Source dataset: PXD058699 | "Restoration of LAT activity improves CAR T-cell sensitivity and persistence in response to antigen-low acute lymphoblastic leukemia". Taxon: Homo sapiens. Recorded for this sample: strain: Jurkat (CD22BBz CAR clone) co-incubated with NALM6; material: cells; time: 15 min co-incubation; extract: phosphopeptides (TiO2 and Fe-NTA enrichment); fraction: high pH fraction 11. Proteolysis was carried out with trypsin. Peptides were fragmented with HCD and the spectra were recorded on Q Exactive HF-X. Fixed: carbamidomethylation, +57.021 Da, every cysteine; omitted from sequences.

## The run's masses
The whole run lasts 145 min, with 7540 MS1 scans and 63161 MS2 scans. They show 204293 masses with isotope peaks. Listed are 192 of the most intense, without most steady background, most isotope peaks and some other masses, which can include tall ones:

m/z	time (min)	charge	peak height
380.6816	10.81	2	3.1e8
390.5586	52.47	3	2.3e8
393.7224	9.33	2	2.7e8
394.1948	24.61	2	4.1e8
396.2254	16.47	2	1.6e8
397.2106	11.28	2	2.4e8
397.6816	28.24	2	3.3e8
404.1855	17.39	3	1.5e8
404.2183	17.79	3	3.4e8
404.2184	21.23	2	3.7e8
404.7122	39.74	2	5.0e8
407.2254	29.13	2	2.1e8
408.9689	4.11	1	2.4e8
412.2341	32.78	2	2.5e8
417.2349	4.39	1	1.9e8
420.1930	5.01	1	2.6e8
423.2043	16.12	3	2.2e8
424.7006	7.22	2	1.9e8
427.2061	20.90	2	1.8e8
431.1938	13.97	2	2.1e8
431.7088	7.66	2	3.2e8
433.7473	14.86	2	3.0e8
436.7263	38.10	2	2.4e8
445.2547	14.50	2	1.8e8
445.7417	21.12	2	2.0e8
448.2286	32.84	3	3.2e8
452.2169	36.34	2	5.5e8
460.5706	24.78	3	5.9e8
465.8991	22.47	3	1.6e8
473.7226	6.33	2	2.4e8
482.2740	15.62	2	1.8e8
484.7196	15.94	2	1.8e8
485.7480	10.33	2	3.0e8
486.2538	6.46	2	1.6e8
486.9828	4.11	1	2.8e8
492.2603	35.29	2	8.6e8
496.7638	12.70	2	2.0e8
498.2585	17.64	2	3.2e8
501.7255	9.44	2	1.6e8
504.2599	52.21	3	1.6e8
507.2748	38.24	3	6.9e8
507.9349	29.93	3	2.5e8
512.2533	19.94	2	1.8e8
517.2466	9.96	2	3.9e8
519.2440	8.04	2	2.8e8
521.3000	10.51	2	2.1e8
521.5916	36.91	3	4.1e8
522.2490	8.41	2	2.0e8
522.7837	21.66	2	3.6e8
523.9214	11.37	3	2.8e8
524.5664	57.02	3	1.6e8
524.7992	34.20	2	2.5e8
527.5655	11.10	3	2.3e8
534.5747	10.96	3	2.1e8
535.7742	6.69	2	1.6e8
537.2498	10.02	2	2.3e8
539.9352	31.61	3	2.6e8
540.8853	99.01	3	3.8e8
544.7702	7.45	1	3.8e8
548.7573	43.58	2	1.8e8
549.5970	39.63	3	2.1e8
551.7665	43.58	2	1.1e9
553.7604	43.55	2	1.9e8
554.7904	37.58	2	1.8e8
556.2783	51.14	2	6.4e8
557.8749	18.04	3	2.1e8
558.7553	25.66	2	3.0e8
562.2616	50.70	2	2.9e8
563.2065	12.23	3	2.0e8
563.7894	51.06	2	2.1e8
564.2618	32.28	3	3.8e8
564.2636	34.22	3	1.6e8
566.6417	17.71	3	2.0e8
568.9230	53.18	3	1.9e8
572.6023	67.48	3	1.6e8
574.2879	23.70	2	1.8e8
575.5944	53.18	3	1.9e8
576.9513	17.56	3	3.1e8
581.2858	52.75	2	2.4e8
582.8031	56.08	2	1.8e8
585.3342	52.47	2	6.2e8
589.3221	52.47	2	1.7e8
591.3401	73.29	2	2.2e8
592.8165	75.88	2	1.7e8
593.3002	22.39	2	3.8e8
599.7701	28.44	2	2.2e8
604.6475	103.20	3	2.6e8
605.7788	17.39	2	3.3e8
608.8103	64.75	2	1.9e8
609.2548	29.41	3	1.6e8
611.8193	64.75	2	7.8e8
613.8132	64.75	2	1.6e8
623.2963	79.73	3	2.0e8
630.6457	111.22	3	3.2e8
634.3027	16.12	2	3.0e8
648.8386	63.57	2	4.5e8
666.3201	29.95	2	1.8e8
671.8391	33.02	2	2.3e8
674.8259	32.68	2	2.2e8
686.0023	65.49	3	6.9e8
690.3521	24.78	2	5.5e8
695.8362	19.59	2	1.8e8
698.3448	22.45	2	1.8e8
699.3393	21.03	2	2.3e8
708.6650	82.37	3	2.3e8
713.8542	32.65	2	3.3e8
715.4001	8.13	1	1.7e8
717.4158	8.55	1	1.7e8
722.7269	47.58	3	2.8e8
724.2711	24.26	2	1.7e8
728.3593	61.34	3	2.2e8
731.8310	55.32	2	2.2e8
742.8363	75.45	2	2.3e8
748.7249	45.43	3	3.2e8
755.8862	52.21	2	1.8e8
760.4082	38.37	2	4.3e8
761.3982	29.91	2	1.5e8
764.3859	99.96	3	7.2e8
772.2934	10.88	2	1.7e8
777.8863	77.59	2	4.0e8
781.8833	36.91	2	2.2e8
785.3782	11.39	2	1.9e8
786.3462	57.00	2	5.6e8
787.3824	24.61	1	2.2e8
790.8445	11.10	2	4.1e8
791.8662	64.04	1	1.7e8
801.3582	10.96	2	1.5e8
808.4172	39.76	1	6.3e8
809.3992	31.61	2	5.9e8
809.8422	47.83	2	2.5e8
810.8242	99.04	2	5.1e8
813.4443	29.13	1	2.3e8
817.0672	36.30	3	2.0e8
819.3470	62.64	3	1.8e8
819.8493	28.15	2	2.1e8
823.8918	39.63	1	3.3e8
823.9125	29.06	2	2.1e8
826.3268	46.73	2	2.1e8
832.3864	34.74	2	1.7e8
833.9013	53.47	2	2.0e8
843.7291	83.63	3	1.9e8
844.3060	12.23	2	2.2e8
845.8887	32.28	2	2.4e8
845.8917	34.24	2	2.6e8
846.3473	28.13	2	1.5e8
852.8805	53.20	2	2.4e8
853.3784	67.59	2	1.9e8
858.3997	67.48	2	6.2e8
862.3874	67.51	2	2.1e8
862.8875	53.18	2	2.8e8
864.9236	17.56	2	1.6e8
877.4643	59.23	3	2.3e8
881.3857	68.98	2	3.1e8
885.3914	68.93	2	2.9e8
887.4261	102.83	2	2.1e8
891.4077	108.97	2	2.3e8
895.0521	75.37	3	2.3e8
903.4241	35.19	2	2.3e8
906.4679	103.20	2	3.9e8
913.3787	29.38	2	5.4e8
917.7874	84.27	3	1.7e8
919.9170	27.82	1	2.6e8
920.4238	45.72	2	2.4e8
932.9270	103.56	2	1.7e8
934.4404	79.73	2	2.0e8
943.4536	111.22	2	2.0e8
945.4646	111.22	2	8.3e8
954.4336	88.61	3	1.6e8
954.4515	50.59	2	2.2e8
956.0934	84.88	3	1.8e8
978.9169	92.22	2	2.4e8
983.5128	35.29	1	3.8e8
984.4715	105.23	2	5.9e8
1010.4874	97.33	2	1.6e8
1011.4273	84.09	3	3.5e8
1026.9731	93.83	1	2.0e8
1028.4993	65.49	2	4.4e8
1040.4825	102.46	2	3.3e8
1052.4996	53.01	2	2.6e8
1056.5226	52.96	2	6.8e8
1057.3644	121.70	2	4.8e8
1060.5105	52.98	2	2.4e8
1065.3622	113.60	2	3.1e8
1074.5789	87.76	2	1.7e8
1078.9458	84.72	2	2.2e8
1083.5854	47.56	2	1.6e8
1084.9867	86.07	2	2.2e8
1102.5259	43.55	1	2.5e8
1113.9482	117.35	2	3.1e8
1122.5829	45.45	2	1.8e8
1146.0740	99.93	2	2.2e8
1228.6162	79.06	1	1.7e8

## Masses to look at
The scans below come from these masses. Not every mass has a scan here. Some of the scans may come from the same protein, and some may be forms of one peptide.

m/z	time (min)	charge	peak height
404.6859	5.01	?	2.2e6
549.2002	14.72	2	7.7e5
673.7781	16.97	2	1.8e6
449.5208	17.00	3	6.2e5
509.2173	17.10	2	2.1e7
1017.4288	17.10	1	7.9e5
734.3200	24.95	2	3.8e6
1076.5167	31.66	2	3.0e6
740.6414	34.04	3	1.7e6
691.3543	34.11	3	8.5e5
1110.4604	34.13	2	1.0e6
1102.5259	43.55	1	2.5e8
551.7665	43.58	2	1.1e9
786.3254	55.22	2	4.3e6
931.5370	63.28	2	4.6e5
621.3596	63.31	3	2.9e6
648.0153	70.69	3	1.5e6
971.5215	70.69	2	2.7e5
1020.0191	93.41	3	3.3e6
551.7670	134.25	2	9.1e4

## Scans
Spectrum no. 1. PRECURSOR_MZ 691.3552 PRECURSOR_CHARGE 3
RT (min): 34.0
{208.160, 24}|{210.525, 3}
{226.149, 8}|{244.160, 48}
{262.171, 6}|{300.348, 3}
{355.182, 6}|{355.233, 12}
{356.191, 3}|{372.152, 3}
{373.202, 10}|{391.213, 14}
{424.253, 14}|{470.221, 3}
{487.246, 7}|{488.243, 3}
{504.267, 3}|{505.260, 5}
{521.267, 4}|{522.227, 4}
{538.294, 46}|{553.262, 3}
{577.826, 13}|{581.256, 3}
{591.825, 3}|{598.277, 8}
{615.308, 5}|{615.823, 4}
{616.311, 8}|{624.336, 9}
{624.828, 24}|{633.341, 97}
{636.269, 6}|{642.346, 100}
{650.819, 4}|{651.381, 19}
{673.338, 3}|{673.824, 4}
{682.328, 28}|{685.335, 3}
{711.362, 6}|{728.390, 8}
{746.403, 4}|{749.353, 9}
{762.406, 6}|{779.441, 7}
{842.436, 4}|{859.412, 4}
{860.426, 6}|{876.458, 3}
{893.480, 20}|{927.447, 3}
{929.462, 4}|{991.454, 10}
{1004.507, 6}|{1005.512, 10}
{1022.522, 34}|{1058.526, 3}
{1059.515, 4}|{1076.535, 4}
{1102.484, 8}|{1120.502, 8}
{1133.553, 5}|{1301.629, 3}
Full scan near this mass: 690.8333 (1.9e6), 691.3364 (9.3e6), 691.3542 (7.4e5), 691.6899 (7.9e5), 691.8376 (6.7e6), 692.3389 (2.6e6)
Rank 1: K[Label:2H(4)]SPVGK[Label:2H(4)]S[Phospho]PPSTGSTYGSSQK[Label:2H(4)] [0.15]; or K[Label:2H(4)]S[Phospho]PVGK[Label:2H(4)]SPPSTGSTYGSSQK[Label:2H(4)] [0.10]
The doubt is over which residue is modified.
Source protein: Thyroid hormone receptor-associated protein 3 (THRAP3, Q9Y2W1), if the peptide is right
Annotation, taking the likeliest candidate: 651.381 is b14-H3PO4^2, 262.171 is y2-NH3, 650.819 is y13^2, 673.338 is y6, 685.335 is y14-H3PO4^2

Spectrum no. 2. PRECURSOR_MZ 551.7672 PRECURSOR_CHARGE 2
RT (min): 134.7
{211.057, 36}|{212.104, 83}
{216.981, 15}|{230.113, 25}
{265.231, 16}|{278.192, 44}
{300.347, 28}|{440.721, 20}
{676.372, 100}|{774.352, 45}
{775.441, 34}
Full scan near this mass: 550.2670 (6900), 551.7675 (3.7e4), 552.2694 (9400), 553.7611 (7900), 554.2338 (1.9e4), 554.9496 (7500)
Rank 1: ASAVSELS[Phospho]PR[Label:13C(6)] [0.85]
Source protein: Thyroid hormone receptor-associated protein 3 (THRAP3, Q9Y2W1)
Annotation: 676.372 is y6-H3PO4, 212.104 is b3-H2O, 774.352 is y6, 278.192 is y2, 775.441 is y7-H3PO4, 230.113 is b3

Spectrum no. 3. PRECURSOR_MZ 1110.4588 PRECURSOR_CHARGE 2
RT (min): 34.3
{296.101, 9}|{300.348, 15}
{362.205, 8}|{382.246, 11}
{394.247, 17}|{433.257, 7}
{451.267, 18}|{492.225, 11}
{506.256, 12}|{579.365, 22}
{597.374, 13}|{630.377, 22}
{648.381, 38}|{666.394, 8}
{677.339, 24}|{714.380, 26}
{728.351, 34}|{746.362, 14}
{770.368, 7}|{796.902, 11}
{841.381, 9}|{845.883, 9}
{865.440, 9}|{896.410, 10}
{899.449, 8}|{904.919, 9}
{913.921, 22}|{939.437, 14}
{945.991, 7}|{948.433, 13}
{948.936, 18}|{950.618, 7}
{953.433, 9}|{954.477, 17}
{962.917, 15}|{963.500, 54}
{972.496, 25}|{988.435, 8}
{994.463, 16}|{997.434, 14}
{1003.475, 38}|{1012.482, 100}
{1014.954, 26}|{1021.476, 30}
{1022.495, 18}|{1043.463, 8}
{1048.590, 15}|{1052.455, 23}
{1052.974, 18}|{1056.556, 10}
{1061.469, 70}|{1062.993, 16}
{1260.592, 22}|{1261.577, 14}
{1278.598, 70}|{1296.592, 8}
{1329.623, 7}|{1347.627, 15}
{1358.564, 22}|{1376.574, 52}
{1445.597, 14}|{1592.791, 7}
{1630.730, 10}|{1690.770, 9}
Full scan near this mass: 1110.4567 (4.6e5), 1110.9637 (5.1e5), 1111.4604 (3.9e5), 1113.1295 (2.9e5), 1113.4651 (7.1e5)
Rank 1: KS[Phospho]PVGKS[Phospho]PPSTGS[Phospho]TYGSSQK [0.70]; or KS[Phospho]PVGKS[Phospho]PPS[Phospho]TGSTYGSSQK [0.10]; or KS[Phospho]PVGKS[Phospho]PPST[Phospho]GSTYGSSQK [0.10]
The doubt is over which residue is modified.
Source protein: Thyroid hormone receptor-associated protein 3 (THRAP3, Q9Y2W1)
Annotation, taking the likeliest candidate: 1278.598 is y13-H3PO4, 1061.469 is p-H3PO4^2, 1376.574 is y13, 677.339 is b6, 913.921 is y18-H3PO4^2, 579.365 is b6-H3PO4, 1358.564 is y13-H2O, 451.267 is b5-H3PO4, 394.247 is b4-H3PO4, 962.917 is y18^2, 746.362 is b7-H3PO4, 1445.597 is y14-H3PO4, 506.256 is y5, 492.225 is b4, 382.246 is internal PVGK, 896.410 is y9-H3PO4, 296.101 is b2, 362.205 is y3, 770.368 is y7

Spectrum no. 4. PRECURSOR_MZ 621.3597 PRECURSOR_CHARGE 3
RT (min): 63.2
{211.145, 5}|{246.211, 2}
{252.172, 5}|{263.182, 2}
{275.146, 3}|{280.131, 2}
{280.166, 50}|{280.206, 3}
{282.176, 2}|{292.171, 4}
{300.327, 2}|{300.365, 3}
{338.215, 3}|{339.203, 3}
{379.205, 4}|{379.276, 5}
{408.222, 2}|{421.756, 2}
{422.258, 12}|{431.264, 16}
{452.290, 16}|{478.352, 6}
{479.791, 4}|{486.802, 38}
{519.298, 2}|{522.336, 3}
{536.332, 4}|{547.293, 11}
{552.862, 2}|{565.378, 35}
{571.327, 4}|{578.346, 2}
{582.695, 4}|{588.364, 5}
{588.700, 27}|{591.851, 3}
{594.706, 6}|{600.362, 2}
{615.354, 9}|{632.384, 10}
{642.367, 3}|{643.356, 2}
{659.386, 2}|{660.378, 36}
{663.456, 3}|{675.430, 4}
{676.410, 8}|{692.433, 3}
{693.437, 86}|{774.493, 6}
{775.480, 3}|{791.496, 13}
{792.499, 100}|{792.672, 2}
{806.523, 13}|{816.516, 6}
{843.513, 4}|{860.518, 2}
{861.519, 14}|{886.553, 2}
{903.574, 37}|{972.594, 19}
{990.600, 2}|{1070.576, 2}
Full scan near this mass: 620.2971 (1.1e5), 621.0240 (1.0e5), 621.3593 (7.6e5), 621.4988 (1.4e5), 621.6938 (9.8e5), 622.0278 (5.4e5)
Rank 1: ER[Label:13C(6)]SPALK[Label:2H(4)]S[Phospho]PLQSVVVR[Label:13C(6)] [0.99]
Source protein: Thyroid hormone receptor-associated protein 3 (THRAP3, Q9Y2W1)
Annotation: 792.499 is b7, 693.437 is y6, 486.802 is y9-H3PO4^2, 903.574 is y8, 660.378 is b6, 565.378 is y5, 588.700 is p-H3PO4^3, 972.594 is y9-H3PO4, 452.290 is y8^2, 431.264 is b8-H3PO4^2, 861.519 is b8-H3PO4, 806.523 is y7, 547.293 is b5, 632.384 is a6, 615.354 is p-H2O^3, 676.410 is y6-NH3, 774.493 is b7-H2O, 379.276 is y3, 211.145 is internal PL, 479.791 is b9-H3PO4^2, 536.332 is b10-H3PO4^2, 292.171 is b2, 379.205 is b3, 675.430 is y6-H2O, 642.367 is b6-H2O, 339.203 is internal PLQ, 275.146 is b2-NH3, 280.206 is y2, 338.215 is y6-H2O^2, 775.480 is b7-NH3, 1070.576 is y9, 552.862 is y10-H3PO4^2, 519.298 is a5, 600.362 is b11-H3PO4^2, 886.553 is y8-NH3, 263.182 is y2-NH3, 643.356 is b6-NH3, 246.211 is internal LK[Label:2H(4)], 578.346 is y15^3

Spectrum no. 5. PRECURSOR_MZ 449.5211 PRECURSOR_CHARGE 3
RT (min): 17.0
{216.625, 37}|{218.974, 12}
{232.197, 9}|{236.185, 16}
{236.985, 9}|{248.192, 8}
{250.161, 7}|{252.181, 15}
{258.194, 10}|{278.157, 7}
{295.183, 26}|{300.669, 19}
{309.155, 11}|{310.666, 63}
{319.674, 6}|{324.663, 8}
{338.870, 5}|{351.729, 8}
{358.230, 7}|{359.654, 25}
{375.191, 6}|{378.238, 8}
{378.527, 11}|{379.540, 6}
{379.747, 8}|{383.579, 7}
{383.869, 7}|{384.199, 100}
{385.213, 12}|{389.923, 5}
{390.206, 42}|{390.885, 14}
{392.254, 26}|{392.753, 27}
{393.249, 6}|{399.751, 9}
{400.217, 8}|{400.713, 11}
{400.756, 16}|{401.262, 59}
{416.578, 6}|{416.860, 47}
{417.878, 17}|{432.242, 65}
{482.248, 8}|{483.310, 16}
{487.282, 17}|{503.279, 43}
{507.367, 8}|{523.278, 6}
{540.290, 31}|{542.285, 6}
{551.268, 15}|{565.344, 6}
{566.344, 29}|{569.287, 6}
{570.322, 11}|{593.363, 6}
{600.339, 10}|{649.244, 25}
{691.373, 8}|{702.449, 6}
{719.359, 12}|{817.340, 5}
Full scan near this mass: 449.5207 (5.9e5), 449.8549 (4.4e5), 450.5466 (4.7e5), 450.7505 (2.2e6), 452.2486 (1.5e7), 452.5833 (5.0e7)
Rank 1: SR[Label:13C(6)]S[Phospho]YS[Phospho]PAHNR[Label:13C(6)] [0.75]; or S[Phospho]R[Label:13C(6)]SYS[Phospho]PAHNR[Label:13C(6)] [0.20]
The doubt is over which residue is modified.
Source protein: Thyroid hormone receptor-associated protein 3 (THRAP3, Q9Y2W1)
Annotation, taking the likeliest candidate: 432.242 is y3, 416.860 is p-H3PO4^3, 503.279 is y4, 216.625 is y3^2, 295.183 is y2, 649.244 is b5-H3PO4, 300.669 is y5^2, 600.339 is y5, 482.248 is b4-H3PO4, 250.161 is b2, 278.157 is y2-NH3, 817.340 is b7-H3PO4

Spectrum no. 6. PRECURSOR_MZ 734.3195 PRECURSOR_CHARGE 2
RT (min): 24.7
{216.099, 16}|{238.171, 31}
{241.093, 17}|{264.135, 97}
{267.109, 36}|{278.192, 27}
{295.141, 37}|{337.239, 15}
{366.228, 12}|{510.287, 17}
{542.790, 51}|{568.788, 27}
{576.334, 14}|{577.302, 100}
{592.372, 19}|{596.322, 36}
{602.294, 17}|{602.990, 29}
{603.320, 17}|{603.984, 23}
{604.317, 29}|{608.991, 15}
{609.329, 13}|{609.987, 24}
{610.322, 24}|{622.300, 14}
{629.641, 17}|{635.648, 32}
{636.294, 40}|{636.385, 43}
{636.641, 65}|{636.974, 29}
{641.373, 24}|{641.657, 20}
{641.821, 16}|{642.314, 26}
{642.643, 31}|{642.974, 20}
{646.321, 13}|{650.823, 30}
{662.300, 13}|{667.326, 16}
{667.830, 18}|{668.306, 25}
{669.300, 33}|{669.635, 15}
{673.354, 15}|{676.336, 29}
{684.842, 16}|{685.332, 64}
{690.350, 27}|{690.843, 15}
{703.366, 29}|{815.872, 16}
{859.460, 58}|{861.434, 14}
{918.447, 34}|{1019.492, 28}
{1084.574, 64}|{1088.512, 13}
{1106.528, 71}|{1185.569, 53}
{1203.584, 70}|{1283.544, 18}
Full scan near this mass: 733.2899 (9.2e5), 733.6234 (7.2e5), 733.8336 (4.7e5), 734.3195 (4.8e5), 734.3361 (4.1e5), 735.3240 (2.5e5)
Rank 1: S[Phospho]PPSTGSTYGSSQK[Label:2H(4)] [0.99]
Source protein: Thyroid hormone receptor-associated protein 3 (THRAP3, Q9Y2W1)
Annotation: 264.135 is b3-H3PO4, 1106.528 is y11, 1203.584 is y12, 685.332 is p-H3PO4^2, 1185.569 is y12-H2O, 918.447 is y9, 650.823 is y13^2, 1019.492 is y10, 642.314 is y13-NH3^2, 510.287 is y5, 602.294 is y12^2, 641.821 is y13-H2O^2, 673.354 is y6, 861.434 is y8, 1088.512 is y11-H2O, 366.228 is y3

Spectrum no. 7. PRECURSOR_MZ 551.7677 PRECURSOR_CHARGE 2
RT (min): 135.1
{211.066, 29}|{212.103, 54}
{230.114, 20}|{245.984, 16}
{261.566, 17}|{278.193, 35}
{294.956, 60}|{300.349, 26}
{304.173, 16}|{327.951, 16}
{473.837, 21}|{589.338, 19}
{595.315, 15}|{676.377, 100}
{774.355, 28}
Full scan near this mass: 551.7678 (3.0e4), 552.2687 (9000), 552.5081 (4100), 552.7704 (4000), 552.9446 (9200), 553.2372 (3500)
The same precursor as scan 2 and at about the same time. The peaks in common include that scan's b3, y2 and y6.
Rank 1: ASAVSELS[Phospho]PR[Label:13C(6)] [0.75]
Source protein: Thyroid hormone receptor-associated protein 3 (THRAP3, Q9Y2W1), if the peptide is right
Annotation: 676.377 is y6-H3PO4, 212.103 is b3-H2O, 278.193 is y2, 774.355 is y6, 230.114 is b3, 589.338 is y5-H3PO4

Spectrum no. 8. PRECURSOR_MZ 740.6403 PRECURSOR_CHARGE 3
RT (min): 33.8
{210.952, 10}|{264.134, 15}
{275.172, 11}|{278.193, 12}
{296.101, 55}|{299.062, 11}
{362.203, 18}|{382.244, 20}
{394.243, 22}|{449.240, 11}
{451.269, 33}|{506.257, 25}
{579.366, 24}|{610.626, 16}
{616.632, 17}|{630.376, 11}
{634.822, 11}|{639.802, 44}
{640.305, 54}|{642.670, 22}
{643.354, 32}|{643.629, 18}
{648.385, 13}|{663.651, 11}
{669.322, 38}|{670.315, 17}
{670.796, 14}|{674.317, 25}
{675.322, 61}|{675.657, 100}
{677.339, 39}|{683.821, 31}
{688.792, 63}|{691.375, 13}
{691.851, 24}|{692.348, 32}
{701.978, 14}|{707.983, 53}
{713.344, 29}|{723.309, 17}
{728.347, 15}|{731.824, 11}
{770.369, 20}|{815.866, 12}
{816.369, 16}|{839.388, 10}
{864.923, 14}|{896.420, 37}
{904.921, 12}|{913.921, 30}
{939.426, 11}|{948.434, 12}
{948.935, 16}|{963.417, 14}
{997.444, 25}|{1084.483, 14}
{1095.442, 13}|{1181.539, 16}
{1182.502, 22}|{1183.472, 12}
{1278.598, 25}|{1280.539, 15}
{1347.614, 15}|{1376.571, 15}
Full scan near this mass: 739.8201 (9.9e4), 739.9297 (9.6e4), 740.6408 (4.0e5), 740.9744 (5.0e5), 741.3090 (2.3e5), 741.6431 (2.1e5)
Rank 1: KS[Phospho]PVGKS[Phospho]PPSTGS[Phospho]TYGSSQK [0.95]
Source protein: Thyroid hormone receptor-associated protein 3 (THRAP3, Q9Y2W1)
Annotation: 688.792 is y13^2, 296.101 is b2, 640.305 is y13-H3PO4^2 M+1, 707.983 is p-H3PO4^3, 639.802 is y13-H3PO4^2, 677.339 is b6, 669.322 is y6, 896.420 is y9-H3PO4, 451.269 is b5-H3PO4, 913.921 is y18-H3PO4^2, 1278.598 is y13-H3PO4, 506.257 is y5, 579.366 is b6-H3PO4, 394.243 is b4-H3PO4, 770.369 is y7, 382.244 is internal PVGK, 362.203 is y3, 723.309 is y14-H3PO4^2, 1181.539 is y12-H3PO4, 816.369 is y16-H3PO4^2 M+1, 1376.571 is y13, 1084.483 is y11-H3PO4, 1095.442 is y10, 815.866 is y16-H3PO4^2, 449.240 is y4, 275.172 is y2, 839.388 is y8-H3PO4

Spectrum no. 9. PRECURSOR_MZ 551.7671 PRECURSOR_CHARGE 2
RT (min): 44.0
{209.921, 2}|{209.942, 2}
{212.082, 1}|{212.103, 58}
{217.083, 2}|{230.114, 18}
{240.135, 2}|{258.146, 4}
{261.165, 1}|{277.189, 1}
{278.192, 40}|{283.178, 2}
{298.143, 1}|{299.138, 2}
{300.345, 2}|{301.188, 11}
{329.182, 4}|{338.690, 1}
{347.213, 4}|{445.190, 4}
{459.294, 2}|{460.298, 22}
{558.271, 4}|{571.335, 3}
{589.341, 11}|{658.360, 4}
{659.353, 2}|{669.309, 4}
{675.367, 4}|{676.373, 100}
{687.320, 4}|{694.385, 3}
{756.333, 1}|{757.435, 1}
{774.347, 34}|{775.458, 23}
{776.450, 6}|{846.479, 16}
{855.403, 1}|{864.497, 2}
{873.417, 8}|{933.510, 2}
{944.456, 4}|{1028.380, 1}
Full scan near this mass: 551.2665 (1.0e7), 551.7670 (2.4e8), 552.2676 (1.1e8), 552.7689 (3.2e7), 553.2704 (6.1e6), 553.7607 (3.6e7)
Same precursor as scan 2, but 91 min earlier. Shared peaks include that scan's b3, y2 and y6.
Rank 1: ASAVSELS[Phospho]PR[Label:13C(6)] [0.99]
Source protein: Thyroid hormone receptor-associated protein 3 (THRAP3, Q9Y2W1)
Annotation: 676.373 is y6-H3PO4, 212.103 is b3-H2O, 278.192 is y2, 774.347 is y6, 460.298 is y4-H3PO4, 230.114 is b3, 846.479 is y8-H3PO4, 301.188 is a4, 589.341 is y5-H3PO4, 873.417 is y7, 347.213 is y3-H3PO4, 445.190 is y3, 669.309 is y5-H2O, 329.182 is b4, 687.320 is y5, 258.146 is internal SAV, 558.271 is y4, 944.456 is y8, 240.135 is internal SAV-H2O, 217.083 is internal SE, 933.510 is y9-H3PO4, 855.403 is y7-H2O, 756.333 is y6-H2O, 261.165 is y2-NH3, 338.690 is y6-H3PO4^2

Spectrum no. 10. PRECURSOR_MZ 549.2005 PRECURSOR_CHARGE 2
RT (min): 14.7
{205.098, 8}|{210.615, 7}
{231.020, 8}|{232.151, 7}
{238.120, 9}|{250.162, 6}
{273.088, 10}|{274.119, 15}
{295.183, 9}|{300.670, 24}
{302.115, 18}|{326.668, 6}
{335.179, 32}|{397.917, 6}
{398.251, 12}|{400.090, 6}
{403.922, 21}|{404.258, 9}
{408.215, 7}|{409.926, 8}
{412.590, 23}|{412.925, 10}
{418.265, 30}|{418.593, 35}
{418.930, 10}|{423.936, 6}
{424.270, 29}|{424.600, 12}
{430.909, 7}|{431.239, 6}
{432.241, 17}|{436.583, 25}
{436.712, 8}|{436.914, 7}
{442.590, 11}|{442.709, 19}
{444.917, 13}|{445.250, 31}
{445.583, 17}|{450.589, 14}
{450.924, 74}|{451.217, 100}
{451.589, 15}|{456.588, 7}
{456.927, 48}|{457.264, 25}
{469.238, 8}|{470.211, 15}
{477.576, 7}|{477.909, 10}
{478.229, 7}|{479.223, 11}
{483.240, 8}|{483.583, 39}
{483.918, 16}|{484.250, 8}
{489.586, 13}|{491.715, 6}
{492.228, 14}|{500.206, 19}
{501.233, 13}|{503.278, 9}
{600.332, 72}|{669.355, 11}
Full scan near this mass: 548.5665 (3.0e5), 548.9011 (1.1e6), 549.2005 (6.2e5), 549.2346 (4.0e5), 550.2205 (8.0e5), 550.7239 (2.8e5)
Rank 1: S[Phospho]YS[Phospho]PAHNR[Label:13C(6)] [0.95]
Source protein: Thyroid hormone receptor-associated protein 3 (THRAP3, Q9Y2W1)
Annotation: 600.332 is y5, 335.179 is y6-H3PO4^2, 300.670 is y5^2, 500.206 is p-H3PO4^2, 432.241 is y3, 669.355 is y6-H3PO4, 295.183 is y2, 503.278 is y4, 400.090 is b3-H3PO4

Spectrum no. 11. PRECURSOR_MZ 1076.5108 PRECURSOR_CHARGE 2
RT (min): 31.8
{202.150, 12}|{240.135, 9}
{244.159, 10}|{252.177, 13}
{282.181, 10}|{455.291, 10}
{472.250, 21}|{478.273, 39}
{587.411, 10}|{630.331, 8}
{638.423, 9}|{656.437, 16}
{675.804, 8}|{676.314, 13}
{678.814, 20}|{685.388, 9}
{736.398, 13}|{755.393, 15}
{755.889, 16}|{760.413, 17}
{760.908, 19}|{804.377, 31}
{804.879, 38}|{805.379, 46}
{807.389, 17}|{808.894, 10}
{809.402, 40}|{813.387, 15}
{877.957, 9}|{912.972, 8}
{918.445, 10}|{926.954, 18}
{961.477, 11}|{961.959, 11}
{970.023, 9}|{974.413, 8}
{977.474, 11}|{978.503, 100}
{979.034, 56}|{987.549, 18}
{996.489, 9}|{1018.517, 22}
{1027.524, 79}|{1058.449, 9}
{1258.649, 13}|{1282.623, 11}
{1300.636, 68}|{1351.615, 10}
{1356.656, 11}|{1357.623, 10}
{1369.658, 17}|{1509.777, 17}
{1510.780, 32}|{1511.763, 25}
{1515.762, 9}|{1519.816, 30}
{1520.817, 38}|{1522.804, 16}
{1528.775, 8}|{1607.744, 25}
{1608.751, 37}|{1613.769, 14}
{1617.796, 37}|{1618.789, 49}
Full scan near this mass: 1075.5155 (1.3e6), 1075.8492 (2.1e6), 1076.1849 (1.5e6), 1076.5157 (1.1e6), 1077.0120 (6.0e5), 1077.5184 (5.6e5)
Rank 1: K[Label:2H(4)]S[Phospho]PVGK[Label:2H(4)]S[Phospho]PPSTGSTYGSSQK[Label:2H(4)] [0.90]
Source protein: Thyroid hormone receptor-associated protein 3 (THRAP3, Q9Y2W1)
Annotation: 1027.524 is p-H3PO4^2, 1300.636 is y13, 926.954 is y18^2, 1369.658 is y14-H3PO4, 202.150 is b2-H3PO4, 961.477 is y19-H3PO4^2, 1282.623 is y13-H2O, 455.291 is b5-H3PO4, 587.411 is b6-H3PO4, 918.445 is y9, 877.957 is y18-H3PO4^2, 685.388 is b6

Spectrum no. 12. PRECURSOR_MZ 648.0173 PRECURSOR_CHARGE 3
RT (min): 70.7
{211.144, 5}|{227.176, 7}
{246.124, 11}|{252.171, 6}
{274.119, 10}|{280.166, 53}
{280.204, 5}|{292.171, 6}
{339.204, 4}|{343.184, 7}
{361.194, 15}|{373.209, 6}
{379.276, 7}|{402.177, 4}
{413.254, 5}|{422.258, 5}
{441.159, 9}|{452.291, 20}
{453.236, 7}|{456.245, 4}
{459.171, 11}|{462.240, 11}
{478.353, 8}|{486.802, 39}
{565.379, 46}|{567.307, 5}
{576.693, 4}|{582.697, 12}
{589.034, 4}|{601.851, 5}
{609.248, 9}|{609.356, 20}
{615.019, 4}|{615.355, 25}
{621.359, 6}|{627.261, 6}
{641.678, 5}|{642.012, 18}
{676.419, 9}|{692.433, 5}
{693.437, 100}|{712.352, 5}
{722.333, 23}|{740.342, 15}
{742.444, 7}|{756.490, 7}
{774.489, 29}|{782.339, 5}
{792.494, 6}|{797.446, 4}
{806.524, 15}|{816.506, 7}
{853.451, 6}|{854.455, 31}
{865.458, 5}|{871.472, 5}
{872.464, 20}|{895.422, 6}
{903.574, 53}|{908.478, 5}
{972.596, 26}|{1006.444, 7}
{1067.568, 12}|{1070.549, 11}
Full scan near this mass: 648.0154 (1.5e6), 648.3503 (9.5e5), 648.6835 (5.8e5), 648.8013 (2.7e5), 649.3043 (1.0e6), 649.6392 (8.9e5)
Compared with scan 4, this peptide measures about 79.97 Da heavier. Recurring here: that scan's b2, y2, y3, y5, y6, y7, y8 and y8^2. Shifted by that mass: that scan's b3 to 459.171, b5 to 627.261, b6 to 740.342, b7 to 872.464.
Rank 1: ER[Label:13C(6)]S[Phospho]PALK[Label:2H(4)]S[Phospho]PLQSVVVR[Label:13C(6)] [0.99]
Source protein: Thyroid hormone receptor-associated protein 3 (THRAP3, Q9Y2W1)
Annotation: 693.437 is y6, 903.574 is y8, 565.379 is y5, 486.802 is y9-H3PO4^2, 854.455 is b7-H2O, 774.489 is b7-H3PO4, 972.596 is y9-H3PO4, 615.355 is p-H3PO4^3, 722.333 is b6-H2O, 452.291 is y8^2, 872.464 is b7, 642.012 is p-H2O^3, 361.194 is b3-H3PO4, 806.524 is y7, 740.342 is b6, 459.171 is b3, 441.159 is b3-H2O, 676.419 is y6-NH3, 609.248 is b5-H2O, 478.353 is y4, 742.444 is y13^2, 379.276 is y3, 627.261 is b5, 292.171 is b2, 601.851 is y10^2, 211.144 is internal PL, 280.204 is y2, 712.352 is a6, 339.204 is internal PLQ

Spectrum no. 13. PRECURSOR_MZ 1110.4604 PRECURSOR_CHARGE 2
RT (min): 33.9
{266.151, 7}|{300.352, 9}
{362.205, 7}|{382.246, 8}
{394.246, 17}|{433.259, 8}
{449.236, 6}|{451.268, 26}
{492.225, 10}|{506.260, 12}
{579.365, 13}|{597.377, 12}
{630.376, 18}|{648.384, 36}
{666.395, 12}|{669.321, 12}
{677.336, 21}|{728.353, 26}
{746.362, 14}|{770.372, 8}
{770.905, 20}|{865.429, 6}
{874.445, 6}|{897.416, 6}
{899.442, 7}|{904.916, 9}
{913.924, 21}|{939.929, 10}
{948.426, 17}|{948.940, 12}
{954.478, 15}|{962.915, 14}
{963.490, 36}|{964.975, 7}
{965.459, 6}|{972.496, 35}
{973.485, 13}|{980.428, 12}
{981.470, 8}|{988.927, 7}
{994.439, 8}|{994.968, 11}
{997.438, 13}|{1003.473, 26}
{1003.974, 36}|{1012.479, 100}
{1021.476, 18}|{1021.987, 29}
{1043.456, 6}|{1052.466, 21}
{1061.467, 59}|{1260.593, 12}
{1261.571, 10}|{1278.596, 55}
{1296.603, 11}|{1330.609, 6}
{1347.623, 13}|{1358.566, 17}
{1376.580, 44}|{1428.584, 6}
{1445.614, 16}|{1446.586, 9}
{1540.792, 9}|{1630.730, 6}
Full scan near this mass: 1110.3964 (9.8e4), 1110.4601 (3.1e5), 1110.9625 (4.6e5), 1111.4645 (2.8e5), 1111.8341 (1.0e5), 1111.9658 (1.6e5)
Rank 1: KS[Phospho]PVGKS[Phospho]PPSTGS[Phospho]TYGSSQK [0.45]; or KS[Phospho]PVGKS[Phospho]PPS[Phospho]TGSTYGSSQK [0.30]; or KS[Phospho]PVGKS[Phospho]PPST[Phospho]GSTYGSSQK [0.20]
The doubt is over which residue is modified.
Source protein: Thyroid hormone receptor-associated protein 3 (THRAP3, Q9Y2W1)
Annotation, taking the likeliest candidate: 1061.467 is p-H3PO4^2, 1278.596 is y13-H3PO4, 1376.580 is y13, 451.268 is b5-H3PO4, 677.336 is b6, 913.924 is y18-H3PO4^2, 394.246 is b4-H3PO4, 1358.566 is y13-H2O, 1445.614 is y14-H3PO4, 962.915 is y18^2, 746.362 is b7-H3PO4, 579.365 is b6-H3PO4, 506.260 is y5, 669.321 is y6, 492.225 is b4, 770.372 is y7, 382.246 is internal PVGK, 362.205 is y3, 449.236 is y4, 1630.730 is y16-H3PO4

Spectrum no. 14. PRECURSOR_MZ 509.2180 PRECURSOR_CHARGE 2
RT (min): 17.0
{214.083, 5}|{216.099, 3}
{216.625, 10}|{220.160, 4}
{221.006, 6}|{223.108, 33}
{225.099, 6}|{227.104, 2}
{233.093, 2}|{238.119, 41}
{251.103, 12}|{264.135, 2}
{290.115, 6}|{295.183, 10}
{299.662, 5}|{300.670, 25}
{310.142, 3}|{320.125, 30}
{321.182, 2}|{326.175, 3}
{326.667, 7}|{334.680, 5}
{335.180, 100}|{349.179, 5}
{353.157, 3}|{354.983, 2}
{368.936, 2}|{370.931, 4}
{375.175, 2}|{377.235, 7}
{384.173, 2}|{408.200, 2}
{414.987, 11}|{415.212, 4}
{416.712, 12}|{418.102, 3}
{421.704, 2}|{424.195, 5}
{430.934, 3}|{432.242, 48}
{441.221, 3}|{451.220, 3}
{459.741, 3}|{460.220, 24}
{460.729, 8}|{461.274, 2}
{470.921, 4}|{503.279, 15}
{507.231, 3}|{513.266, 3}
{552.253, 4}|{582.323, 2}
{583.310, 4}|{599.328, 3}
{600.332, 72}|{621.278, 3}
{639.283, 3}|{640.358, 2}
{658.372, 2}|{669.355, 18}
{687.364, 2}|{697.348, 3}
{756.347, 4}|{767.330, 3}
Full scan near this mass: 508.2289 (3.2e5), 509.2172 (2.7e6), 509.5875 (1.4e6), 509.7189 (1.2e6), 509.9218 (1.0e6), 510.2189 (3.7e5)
Relative to scan 10, this peptide measures about 79.97 Da lighter. Recurring here: that scan's y2, y3, y4, y5 and y5^2.
Rank 1: SYS[Phospho]PAHNR[Label:13C(6)] [0.99]
Source protein: Thyroid hormone receptor-associated protein 3 (THRAP3, Q9Y2W1)
Annotation: 335.180 is y6-H3PO4^2, 600.332 is y5, 432.242 is y3, 223.108 is a2, 320.125 is b3-H3PO4, 300.670 is y5^2, 669.355 is y6-H3PO4, 503.279 is y4, 251.103 is b2, 416.712 is y7-H3PO4^2, 295.183 is y2, 583.310 is y5-NH3, 415.212 is y3-NH3, 418.102 is b3, 767.330 is y6, 384.173 is y6^2, 233.093 is b2-H2O

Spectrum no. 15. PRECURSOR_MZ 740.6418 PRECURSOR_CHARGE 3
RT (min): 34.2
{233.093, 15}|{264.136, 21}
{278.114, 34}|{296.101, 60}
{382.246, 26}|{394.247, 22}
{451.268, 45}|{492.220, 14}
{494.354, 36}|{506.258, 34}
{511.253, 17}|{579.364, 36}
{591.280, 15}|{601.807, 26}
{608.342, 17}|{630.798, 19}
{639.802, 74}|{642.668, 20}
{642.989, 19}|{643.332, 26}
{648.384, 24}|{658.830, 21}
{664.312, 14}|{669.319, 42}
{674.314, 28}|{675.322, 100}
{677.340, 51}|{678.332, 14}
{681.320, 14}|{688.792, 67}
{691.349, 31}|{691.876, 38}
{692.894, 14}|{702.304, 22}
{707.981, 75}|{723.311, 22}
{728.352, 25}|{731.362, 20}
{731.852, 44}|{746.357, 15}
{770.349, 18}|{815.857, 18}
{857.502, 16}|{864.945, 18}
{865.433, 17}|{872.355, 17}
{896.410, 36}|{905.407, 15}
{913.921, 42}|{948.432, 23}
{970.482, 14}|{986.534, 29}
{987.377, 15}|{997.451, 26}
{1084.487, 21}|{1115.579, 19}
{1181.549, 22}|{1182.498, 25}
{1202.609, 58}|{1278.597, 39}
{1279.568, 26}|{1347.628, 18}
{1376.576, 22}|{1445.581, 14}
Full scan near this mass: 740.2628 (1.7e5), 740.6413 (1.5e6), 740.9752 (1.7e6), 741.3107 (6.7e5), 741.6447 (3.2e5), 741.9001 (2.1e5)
Same precursor as scan 8 and at about the same time. Shared peaks include scan 8's b2, b6, y5, y6, y13 and y13^2.
Rank 1: KS[Phospho]PVGKS[Phospho]PPSTGS[Phospho]TYGSSQK [0.70]; or KS[Phospho]PVGKS[Phospho]PPSTGST[Phospho]YGSSQK [0.25]
The doubt is over which residue is modified.
Source protein: Thyroid hormone receptor-associated protein 3 (THRAP3, Q9Y2W1)
Annotation, taking the likeliest candidate: 707.981 is p-H3PO4^3, 639.802 is y13-H3PO4^2, 688.792 is y13^2, 296.101 is b2, 677.340 is b6, 451.268 is b5-H3PO4, 913.921 is y18-H3PO4^2, 669.319 is y6, 1278.597 is y13-H3PO4, 896.410 is y9-H3PO4, 579.364 is b6-H3PO4, 506.258 is y5, 382.246 is internal PVGK, 1181.549 is y12-H3PO4, 1376.576 is y13, 394.247 is b4-H3PO4, 1084.487 is y11-H3PO4, 815.857 is y16-H3PO4^2, 746.357 is b7-H3PO4, 591.280 is y12-H3PO4^2, 492.220 is b4

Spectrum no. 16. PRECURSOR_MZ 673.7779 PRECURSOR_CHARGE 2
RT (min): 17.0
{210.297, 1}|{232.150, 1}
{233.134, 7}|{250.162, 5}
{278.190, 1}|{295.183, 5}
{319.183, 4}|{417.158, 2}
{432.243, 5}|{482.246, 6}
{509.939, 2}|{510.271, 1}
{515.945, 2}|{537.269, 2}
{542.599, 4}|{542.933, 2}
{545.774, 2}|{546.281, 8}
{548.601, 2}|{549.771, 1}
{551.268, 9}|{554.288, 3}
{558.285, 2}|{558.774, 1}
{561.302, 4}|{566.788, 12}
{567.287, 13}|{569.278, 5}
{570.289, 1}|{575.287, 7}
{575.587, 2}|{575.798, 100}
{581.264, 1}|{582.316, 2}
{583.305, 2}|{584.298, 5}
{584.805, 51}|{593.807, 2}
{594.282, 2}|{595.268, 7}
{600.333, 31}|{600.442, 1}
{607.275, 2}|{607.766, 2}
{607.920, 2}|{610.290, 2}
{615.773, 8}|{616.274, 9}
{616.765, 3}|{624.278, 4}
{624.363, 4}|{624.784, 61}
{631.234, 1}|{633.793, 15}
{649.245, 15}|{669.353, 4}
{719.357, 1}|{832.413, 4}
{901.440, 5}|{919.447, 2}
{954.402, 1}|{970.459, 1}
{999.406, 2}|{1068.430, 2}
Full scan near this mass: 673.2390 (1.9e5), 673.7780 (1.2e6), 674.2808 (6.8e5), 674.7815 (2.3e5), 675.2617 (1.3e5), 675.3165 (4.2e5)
Against scan 10, the neutral mass is about 249.15 Da heavier. The peaks in common include scan 10's y2, y3 and y5.
Rank 1: SR[Label:13C(6)]S[Phospho]YS[Phospho]PAHNR[Label:13C(6)] [0.85]; or S[Phospho]R[Label:13C(6)]SYS[Phospho]PAHNR[Label:13C(6)] [0.10]
The doubt is over which residue is modified.
Source protein: Thyroid hormone receptor-associated protein 3 (THRAP3, Q9Y2W1)
Annotation, taking the likeliest candidate: 624.784 is p-H3PO4^2, 600.333 is y5, 649.245 is b5-H3PO4, 233.134 is b2-NH3, 482.246 is b4-H3PO4, 295.183 is y2, 250.162 is b2, 432.243 is y3, 832.413 is y7-H3PO4, 669.353 is y6-H3PO4, 319.183 is b3-H3PO4, 417.158 is b3, 583.305 is y5-NH3, 1068.430 is b9-H3PO4, 232.150 is b2-H2O, 954.402 is b8-H3PO4

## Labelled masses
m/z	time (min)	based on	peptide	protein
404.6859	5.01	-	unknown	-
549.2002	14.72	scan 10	S[Phospho]YS[Phospho]PAHNR[Label:13C(6)]	THRAP3
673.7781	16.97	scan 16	SR[Label:13C(6)]S[Phospho]YS[Phospho]PAHNR[Label:13C(6)] (site uncertain)	THRAP3
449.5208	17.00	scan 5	SR[Label:13C(6)]S[Phospho]YS[Phospho]PAHNR[Label:13C(6)] (site uncertain)	THRAP3
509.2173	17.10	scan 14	SYS[Phospho]PAHNR[Label:13C(6)]	THRAP3
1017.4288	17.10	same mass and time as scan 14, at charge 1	SYS[Phospho]PAHNR[Label:13C(6)]	THRAP3
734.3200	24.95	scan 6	S[Phospho]PPSTGSTYGSSQK[Label:2H(4)]	THRAP3
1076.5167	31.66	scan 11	K[Label:2H(4)]S[Phospho]PVGK[Label:2H(4)]S[Phospho]PPSTGSTYGSSQK[Label:2H(4)]	THRAP3
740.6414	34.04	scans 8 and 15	KS[Phospho]PVGKS[Phospho]PPSTGS[Phospho]TYGSSQK	THRAP3
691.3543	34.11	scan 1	K[Label:2H(4)]SPVGK[Label:2H(4)]S[Phospho]PPSTGSTYGSSQK[Label:2H(4)] (only a guess)	THRAP3, if the peptide is right
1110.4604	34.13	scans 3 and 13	KS[Phospho]PVGKS[Phospho]PPSTGS[Phospho]TYGSSQK (site uncertain)	THRAP3
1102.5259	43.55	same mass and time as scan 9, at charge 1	ASAVSELS[Phospho]PR[Label:13C(6)]	THRAP3
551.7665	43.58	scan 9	ASAVSELS[Phospho]PR[Label:13C(6)]	THRAP3
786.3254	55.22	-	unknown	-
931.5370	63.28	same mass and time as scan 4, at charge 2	ER[Label:13C(6)]SPALK[Label:2H(4)]S[Phospho]PLQSVVVR[Label:13C(6)]	THRAP3
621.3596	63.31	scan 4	ER[Label:13C(6)]SPALK[Label:2H(4)]S[Phospho]PLQSVVVR[Label:13C(6)]	THRAP3
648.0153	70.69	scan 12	ER[Label:13C(6)]S[Phospho]PALK[Label:2H(4)]S[Phospho]PLQSVVVR[Label:13C(6)]	THRAP3
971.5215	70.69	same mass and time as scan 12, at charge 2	ER[Label:13C(6)]S[Phospho]PALK[Label:2H(4)]S[Phospho]PLQSVVVR[Label:13C(6)]	THRAP3
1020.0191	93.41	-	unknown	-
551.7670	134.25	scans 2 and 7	ASAVSELS[Phospho]PR[Label:13C(6)]	THRAP3

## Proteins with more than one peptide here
- Scans 2, 3, 4, 5, 6, 8, 9, 10, 11, 12, 13, 14, 15 and 16: 6 peptides of Thyroid hormone receptor-associated protein 3 (THRAP3, Q9Y2W1). These scans cover residues 51-60, 236-261 and 314-333 of its 955 residues. Scans 1 and 7 may belong here too.